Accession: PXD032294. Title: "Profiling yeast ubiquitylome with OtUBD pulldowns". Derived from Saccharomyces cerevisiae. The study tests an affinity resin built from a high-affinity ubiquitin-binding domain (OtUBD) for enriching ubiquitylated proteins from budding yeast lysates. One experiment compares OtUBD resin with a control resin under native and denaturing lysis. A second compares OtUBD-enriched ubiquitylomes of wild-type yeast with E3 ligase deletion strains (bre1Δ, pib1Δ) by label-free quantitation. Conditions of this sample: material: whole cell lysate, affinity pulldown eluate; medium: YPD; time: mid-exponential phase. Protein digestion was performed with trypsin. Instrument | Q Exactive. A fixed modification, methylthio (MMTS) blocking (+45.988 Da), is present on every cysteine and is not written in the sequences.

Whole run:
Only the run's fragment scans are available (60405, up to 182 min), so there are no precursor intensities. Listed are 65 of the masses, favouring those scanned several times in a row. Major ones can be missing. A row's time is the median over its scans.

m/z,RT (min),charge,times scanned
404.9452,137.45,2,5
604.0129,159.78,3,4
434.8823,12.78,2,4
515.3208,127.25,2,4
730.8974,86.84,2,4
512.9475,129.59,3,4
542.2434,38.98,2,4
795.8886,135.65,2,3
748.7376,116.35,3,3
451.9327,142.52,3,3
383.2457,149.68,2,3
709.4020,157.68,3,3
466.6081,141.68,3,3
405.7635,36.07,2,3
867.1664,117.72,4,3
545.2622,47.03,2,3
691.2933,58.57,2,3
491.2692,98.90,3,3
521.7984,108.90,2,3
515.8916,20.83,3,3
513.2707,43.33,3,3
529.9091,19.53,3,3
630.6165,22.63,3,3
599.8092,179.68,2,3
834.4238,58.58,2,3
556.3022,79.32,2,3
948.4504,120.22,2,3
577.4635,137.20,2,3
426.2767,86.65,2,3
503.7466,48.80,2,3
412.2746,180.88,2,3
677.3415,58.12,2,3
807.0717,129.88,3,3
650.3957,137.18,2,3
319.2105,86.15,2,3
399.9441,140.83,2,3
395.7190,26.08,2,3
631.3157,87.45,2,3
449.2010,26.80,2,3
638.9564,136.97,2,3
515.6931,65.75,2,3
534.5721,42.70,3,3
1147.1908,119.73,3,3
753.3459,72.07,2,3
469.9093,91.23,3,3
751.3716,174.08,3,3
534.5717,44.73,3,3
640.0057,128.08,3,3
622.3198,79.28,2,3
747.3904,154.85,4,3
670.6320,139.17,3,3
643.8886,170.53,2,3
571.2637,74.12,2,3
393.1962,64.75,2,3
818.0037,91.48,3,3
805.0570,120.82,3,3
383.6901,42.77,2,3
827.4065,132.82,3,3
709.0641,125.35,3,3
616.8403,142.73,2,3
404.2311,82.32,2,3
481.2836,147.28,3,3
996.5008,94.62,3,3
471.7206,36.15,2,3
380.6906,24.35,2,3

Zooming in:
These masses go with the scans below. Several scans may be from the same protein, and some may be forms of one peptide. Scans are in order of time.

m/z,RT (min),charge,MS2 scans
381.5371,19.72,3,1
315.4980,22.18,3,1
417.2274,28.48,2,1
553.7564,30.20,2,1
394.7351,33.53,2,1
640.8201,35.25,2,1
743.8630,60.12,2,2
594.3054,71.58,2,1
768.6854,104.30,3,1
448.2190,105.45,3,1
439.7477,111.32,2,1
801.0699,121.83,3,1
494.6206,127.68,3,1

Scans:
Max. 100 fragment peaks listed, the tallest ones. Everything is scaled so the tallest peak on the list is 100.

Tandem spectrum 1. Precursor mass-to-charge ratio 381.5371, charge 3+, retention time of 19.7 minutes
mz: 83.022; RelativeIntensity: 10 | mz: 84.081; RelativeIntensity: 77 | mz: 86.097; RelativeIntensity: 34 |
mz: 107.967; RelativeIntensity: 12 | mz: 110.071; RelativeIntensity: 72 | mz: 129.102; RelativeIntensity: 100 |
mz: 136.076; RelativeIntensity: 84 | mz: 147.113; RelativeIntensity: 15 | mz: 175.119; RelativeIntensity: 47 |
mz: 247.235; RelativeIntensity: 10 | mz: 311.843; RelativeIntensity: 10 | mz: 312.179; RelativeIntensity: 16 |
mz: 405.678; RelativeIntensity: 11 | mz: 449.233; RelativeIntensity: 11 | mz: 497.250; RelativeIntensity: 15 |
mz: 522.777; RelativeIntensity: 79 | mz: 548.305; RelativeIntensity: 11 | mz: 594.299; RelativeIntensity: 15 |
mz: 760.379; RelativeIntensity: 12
Peak identities: none
Proposed sequence: no peptide assigned

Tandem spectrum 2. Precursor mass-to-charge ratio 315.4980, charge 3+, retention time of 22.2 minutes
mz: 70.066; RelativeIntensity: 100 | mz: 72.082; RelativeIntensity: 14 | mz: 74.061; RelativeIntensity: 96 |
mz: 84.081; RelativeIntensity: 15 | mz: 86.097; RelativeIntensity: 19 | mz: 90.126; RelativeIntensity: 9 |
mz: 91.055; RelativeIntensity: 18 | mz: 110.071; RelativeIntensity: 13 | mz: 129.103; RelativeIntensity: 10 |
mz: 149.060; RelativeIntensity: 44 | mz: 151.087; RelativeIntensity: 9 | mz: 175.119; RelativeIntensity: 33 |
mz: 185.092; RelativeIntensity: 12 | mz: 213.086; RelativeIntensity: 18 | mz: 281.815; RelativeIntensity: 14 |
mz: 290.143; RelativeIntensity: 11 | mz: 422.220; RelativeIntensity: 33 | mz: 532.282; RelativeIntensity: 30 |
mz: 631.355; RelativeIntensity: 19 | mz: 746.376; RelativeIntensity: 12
Peak identities: 70.066 imm(P), 72.082 imm(V), 74.061 a1+, 84.081 imm(K-NH3), 175.119 y1+, 185.092 int(PD-CO), 213.086 int(PD), 281.815 y7+++, 290.143 y2+, 422.220 y7++, 532.282 y4+, 631.355 y5+, 746.376 y6+
Proposed sequence: TPDVNKDR [confident]
Protein: Periodic tryptophan protein 2 (PWP2, P25635)

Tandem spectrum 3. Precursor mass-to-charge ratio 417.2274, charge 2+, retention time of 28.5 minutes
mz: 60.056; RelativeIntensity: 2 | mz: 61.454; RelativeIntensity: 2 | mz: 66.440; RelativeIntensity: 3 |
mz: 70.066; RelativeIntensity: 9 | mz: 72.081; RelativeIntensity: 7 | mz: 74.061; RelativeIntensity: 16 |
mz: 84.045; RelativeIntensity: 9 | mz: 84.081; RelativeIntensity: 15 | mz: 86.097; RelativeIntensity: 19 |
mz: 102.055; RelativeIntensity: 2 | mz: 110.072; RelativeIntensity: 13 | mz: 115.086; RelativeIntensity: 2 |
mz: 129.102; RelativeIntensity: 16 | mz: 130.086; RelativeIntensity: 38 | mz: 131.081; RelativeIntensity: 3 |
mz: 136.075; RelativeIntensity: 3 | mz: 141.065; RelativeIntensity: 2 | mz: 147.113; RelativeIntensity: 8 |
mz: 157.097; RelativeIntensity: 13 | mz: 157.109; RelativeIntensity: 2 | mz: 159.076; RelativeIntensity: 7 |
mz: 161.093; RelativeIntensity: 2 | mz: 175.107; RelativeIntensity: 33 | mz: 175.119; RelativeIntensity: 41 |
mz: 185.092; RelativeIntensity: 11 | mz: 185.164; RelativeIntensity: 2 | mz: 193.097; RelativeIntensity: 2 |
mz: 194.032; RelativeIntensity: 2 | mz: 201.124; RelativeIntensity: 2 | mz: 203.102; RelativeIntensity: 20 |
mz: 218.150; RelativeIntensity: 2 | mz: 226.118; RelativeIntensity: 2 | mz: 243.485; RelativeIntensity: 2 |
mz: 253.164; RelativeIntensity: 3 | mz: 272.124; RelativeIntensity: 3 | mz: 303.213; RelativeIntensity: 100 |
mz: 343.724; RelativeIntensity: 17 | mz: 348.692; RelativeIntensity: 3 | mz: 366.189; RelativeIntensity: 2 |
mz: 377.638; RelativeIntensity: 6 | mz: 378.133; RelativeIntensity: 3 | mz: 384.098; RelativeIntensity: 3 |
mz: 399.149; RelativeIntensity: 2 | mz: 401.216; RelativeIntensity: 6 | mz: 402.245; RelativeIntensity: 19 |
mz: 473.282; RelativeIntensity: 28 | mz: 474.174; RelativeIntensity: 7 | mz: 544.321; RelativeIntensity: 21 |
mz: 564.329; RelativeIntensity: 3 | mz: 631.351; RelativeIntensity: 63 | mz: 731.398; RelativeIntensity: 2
Peak identities: 74.061 a1+, 86.097 imm(L/I), 131.081 int(SA-CO), 141.065 int(SA-H2O), 157.109 y1-H2O+, 159.076 int(SA), 175.107 a2+, 175.119 y1+, 185.092 b2-H2O+, 203.102 b2+, 272.124 b3-H2O+, 402.245 y4+, 473.282 y5+, 544.321 y6+, 631.351 y7+
Proposed sequence: TTSAAGGIR [confident]
Protein: Tyrosine-protein phosphatase CDC14 (CDC14, Q00684)

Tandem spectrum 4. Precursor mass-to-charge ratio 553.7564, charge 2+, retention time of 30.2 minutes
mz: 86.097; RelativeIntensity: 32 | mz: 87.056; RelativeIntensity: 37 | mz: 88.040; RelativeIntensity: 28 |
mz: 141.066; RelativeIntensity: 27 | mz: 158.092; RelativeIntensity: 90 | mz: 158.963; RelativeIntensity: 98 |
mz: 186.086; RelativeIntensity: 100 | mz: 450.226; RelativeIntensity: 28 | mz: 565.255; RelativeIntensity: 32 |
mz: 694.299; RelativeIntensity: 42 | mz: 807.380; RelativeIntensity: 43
Peak identities: 86.097 imm(L/I), 87.056 a1+, 88.040 imm(D), 158.092 a2+, 186.086 b2+, 450.226 y4+, 565.255 y5+, 694.299 y6+, 807.380 y7+
Proposed sequence: NANIEDSSTR [confident]
Protein: Cell division control protein 25 (CDC25, P04821)

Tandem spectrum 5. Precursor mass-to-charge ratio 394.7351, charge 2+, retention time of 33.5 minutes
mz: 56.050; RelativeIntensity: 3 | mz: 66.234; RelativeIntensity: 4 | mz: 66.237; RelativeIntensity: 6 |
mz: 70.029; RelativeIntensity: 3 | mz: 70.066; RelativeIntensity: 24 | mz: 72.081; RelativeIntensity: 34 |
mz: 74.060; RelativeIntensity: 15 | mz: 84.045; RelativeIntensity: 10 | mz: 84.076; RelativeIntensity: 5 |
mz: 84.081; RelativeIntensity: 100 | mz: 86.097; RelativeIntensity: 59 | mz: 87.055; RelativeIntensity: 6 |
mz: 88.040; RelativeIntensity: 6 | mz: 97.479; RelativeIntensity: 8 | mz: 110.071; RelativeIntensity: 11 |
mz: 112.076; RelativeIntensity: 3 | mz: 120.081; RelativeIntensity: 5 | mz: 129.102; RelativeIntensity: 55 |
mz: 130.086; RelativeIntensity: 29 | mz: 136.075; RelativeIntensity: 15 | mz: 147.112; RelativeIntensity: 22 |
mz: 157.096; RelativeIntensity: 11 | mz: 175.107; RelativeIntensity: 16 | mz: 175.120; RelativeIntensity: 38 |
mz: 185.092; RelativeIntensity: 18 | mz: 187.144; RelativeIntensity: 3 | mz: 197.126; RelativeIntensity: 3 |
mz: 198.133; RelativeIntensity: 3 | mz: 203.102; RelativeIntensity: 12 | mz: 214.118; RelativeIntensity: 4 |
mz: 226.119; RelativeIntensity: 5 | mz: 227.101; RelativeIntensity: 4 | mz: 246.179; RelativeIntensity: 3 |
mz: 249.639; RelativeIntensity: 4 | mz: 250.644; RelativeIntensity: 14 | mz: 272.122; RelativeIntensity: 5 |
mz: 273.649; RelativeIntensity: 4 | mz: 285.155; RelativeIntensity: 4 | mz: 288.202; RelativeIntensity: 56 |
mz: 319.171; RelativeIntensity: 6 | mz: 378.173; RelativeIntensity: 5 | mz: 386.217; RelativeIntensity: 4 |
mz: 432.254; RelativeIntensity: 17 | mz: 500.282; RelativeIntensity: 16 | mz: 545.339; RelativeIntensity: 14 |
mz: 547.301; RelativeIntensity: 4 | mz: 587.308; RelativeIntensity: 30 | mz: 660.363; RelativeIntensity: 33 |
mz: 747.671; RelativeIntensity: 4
Peak identities: 84.081 imm(K-NH3), 86.097 imm(L/I), 88.040 imm(D), 175.120 y1+, 226.119 b2-H2O+, 227.101 b2-NH3+, 319.171 y3+, 386.217 precursor-NH3++, 432.254 y4+, 545.339 y5+, 660.363 y6+
Proposed sequence: KDIISGR [confident]
Protein: Periodic tryptophan protein 2 (PWP2, P25635)

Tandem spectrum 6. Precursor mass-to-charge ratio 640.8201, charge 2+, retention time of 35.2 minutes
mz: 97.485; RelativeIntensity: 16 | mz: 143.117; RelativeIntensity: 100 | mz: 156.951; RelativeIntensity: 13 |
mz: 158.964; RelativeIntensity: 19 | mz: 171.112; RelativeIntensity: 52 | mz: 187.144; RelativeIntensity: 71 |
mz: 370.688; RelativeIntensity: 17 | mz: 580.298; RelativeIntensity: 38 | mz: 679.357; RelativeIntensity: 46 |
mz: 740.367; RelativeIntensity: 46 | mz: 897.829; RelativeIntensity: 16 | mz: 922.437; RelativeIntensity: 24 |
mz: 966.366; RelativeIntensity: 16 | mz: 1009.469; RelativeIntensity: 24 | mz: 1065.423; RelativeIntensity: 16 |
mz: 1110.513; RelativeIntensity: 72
Peak identities: 143.117 a2+, 171.112 b2+, 580.298 y6+, 679.357 y7+, 922.437 y9+, 1009.469 y10+, 1110.513 y11+
Proposed sequence: AVTSNEVTASSSK [fairly confident]
Protein: Cell division control protein 25 (CDC25, P04821)

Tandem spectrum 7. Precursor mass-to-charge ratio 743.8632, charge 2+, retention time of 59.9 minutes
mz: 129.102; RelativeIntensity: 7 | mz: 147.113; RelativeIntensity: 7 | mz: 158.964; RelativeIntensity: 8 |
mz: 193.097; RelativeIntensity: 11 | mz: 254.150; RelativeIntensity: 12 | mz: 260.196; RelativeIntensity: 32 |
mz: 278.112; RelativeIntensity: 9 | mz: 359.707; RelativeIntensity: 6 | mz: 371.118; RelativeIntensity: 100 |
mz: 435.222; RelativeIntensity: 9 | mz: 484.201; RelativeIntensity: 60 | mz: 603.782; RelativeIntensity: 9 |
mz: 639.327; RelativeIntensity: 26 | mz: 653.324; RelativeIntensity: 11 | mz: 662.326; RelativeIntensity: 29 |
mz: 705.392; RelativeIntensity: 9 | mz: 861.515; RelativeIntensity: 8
Peak identities: none
Proposed sequence: no confident match

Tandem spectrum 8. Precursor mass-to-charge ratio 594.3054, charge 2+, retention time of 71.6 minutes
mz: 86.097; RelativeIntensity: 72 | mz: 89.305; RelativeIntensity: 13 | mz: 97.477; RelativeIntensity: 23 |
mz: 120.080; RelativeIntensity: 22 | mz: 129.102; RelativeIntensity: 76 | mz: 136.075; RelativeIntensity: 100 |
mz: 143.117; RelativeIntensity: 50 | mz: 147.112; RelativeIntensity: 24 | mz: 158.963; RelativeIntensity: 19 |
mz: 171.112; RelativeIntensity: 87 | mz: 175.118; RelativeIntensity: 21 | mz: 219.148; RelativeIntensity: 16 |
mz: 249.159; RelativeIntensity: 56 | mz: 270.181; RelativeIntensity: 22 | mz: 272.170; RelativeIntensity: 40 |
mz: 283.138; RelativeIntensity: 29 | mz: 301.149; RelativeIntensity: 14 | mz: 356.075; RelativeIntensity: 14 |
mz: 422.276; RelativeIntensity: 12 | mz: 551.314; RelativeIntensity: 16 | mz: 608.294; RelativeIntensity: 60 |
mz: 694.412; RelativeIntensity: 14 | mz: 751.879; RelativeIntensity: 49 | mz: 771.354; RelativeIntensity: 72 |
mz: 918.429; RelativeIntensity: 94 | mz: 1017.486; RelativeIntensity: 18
Peak identities: 120.080 imm(F), 136.075 imm(Y), 143.117 a2+, 171.112 b2+, 175.118 y1+, 270.181 b3+, 608.294 y6+, 771.354 y7+, 918.429 y8+, 1017.486 y9+
Proposed sequence: AVVFYSSASTR [confident]
Protein: Tyrosine-protein phosphatase CDC14 (CDC14, Q00684)

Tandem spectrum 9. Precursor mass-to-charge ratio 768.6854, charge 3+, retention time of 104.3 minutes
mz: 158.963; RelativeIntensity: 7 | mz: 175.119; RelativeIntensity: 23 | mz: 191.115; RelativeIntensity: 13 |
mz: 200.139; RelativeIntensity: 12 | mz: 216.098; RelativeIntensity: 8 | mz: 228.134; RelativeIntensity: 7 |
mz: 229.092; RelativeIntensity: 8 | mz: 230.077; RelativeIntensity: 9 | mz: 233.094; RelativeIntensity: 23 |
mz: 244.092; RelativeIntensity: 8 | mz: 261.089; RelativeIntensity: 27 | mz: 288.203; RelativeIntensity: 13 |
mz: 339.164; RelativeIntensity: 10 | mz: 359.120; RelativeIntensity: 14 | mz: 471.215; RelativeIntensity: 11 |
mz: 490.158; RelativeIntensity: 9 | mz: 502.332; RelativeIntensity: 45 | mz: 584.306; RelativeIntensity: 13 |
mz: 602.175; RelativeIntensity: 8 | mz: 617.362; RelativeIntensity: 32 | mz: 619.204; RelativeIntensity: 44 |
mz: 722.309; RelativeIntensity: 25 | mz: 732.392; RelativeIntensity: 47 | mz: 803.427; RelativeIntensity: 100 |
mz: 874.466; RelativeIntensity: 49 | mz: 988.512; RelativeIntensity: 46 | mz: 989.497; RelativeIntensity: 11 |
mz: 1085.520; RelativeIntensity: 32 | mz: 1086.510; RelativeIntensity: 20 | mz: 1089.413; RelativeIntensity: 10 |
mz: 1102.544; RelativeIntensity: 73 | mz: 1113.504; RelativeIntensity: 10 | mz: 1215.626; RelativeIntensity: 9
Peak identities: 175.119 y1+, 200.139 int(NI-CO), 216.098 int(TN), 228.134 int(NI), 229.092 int(NN), 230.077 int(DN), 233.094 a2+, 244.092 int(NE), 261.089 b2+, 288.203 y2+, 359.120 int(EDN), 490.158 b4+, 502.332 y4+, 584.306 int(PSATNI), 602.175 b5-NH3+, 617.362 y5+, 619.204 b5+, 732.392 y6+, 803.427 y7+, 874.466 y8+, 988.512 y9+, 1085.520 y10-NH3+, 1089.413 b10+, 1102.544 y10+, 1215.626 y11+
Proposed sequence: MEDNEPSATNINNAADDTILR [confident]
Protein: Tyrosine-protein phosphatase CDC14 (CDC14, Q00684)

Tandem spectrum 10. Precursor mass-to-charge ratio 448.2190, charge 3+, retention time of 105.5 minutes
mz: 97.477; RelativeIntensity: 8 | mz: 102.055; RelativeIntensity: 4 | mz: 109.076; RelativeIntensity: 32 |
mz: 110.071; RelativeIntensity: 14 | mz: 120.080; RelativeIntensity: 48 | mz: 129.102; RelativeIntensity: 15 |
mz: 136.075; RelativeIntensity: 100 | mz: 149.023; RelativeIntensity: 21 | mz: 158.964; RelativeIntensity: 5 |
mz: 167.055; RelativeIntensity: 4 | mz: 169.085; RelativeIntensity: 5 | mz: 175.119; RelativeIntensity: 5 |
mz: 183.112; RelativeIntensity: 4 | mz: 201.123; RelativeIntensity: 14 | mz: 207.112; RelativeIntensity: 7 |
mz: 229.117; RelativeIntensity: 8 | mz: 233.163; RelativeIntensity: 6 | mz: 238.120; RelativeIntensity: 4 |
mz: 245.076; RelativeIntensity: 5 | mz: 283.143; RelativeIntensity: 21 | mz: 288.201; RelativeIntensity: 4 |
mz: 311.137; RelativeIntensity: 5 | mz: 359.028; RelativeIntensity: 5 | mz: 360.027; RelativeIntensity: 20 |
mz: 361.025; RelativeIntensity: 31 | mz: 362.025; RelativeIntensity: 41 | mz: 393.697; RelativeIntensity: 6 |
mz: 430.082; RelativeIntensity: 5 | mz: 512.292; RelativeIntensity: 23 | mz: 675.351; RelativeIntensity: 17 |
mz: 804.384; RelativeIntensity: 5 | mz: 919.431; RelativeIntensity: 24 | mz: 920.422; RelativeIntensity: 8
Peak identities: 102.055 imm(E), 110.071 imm(H), 120.080 imm(F), 136.075 imm(Y), 175.119 y1+, 201.123 int(LD-CO), 229.117 int(LD), 245.076 int(DE), 283.143 a2+, 288.201 y2+, 311.137 b2+, 393.697 y6-H2O++, 512.292 y4+, 675.351 y5+, 804.384 y6+, 919.431 y7+
Proposed sequence: YFLDEYSHLR [confident]
Protein: Protein MPA43 (MPA43, P53583)

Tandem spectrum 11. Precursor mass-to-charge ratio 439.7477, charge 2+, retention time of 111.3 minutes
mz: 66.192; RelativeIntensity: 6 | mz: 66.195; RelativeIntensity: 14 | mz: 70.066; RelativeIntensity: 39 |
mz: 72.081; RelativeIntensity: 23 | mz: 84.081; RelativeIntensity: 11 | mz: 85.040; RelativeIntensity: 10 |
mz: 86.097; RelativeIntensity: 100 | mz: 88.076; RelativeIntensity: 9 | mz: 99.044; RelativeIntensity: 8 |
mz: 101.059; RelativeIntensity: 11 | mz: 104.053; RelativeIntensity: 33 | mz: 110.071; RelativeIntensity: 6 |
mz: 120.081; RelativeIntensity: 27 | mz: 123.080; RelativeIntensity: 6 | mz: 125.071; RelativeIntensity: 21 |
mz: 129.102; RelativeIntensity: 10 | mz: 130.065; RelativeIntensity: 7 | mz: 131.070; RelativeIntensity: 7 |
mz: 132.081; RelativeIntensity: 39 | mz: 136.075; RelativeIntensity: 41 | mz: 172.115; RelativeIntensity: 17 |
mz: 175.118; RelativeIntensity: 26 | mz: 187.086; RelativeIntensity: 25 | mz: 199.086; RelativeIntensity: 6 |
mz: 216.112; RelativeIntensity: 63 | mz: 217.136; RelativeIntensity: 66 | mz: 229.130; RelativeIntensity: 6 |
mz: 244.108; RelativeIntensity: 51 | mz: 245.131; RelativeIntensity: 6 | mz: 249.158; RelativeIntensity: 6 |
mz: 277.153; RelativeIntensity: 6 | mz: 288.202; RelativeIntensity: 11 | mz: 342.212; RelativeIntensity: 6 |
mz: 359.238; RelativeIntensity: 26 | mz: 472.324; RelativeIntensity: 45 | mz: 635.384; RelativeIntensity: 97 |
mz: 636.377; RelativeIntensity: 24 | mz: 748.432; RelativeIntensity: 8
Peak identities: 86.097 imm(L/I), 136.075 imm(Y), 175.118 y1+, 216.112 a2+, 229.130 y2-NH3+, 244.108 b2+, 249.158 int(YL-CO), 277.153 int(YL), 342.212 y3-NH3+, 359.238 y3+, 472.324 y4+, 635.384 y5+
Proposed sequence: GWYLIAR [fairly confident]
Protein: Glycogen debranching enzyme (GDB1, Q06625)

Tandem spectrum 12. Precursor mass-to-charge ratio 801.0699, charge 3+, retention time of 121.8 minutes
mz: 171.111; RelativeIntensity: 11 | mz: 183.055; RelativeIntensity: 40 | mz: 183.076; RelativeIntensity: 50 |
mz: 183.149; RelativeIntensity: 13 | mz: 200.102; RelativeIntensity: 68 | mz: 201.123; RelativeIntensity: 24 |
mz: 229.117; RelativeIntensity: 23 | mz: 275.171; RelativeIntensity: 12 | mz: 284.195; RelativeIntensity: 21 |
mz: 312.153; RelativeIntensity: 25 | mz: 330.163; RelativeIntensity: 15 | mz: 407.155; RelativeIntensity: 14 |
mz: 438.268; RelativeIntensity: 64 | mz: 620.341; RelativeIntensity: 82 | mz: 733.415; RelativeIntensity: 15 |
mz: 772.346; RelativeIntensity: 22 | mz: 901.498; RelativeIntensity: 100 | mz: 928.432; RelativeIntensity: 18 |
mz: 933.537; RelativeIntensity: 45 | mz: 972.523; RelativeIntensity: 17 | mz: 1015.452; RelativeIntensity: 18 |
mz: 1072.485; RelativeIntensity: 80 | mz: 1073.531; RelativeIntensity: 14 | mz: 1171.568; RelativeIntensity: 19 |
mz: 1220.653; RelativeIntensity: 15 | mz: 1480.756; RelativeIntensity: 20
Peak identities: none
Proposed sequence: no reliable match

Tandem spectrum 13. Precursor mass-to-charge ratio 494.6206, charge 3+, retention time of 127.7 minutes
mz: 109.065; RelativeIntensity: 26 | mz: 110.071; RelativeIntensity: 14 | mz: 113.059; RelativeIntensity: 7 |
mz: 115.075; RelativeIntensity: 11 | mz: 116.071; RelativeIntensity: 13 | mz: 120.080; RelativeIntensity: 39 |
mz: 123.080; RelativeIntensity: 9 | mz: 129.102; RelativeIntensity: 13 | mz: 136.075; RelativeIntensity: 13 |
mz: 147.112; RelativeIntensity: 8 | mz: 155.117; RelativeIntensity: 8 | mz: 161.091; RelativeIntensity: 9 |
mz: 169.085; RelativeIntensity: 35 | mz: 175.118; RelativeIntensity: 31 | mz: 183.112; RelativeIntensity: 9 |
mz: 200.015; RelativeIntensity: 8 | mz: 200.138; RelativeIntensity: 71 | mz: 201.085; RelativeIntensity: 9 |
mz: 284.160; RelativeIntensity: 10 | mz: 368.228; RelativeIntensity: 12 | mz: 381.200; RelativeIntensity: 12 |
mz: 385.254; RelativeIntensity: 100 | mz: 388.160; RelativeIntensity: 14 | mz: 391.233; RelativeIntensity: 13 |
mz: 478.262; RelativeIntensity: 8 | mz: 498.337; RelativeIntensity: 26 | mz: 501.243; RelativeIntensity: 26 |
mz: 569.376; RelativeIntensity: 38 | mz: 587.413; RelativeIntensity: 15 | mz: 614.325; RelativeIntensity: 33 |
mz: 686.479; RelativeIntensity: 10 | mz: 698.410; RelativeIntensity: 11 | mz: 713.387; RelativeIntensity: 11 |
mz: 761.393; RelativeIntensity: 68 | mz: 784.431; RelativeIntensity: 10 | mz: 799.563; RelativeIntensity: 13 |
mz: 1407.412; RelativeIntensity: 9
Peak identities: 110.071 imm(H), 136.075 imm(Y), 175.118 y1+, 201.085 int(AE), 368.228 y3-NH3+, 385.254 y3+, 388.160 b3+, 498.337 y4+, 501.243 b4+, 569.376 y5+, 614.325 b5+, 698.410 y6+, 713.387 b6+, 784.431 b7+
Proposed sequence: SYHLIVAEALPLR [confident]
Protein: Uncharacterized protein YDR514C (YDR514C, Q04408)

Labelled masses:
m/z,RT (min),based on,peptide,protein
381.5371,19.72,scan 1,unlabelled,-
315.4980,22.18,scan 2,TPDVNKDR,PWP2
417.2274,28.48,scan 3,TTSAAGGIR,CDC14
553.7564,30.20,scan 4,NANIEDSSTR,CDC25
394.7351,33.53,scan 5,KDIISGR,PWP2
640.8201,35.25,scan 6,AVTSNEVTASSSK,CDC25
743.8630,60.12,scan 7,unlabelled,-
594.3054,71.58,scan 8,AVVFYSSASTR,CDC14
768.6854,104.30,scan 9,MEDNEPSATNINNAADDTILR,CDC14
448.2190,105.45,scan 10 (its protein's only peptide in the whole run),YFLDEYSHLR,MPA43 (rests on one peptide)
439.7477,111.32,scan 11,GWYLIAR,GDB1
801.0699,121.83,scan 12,unlabelled,-
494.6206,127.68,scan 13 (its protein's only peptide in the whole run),SYHLIVAEALPLR,YDR514C (rests on one peptide)

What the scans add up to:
- Scans 2 and 5: 2 peptides of Periodic tryptophan protein 2 (PWP2, P25635). These scans cover residues 124-131 and 557-563 of its 923 residues.
- Scans 3, 8 and 9: 3 peptides of Tyrosine-protein phosphatase CDC14 (CDC14, Q00684). These scans cover residues 79-89, 500-520 and 535-543 of its 551 residues.
- Scans 4 and 6: 2 peptides of Cell division control protein 25 (CDC25, P04821). These scans cover residues 358-367 and 731-743 of its 1589 residues.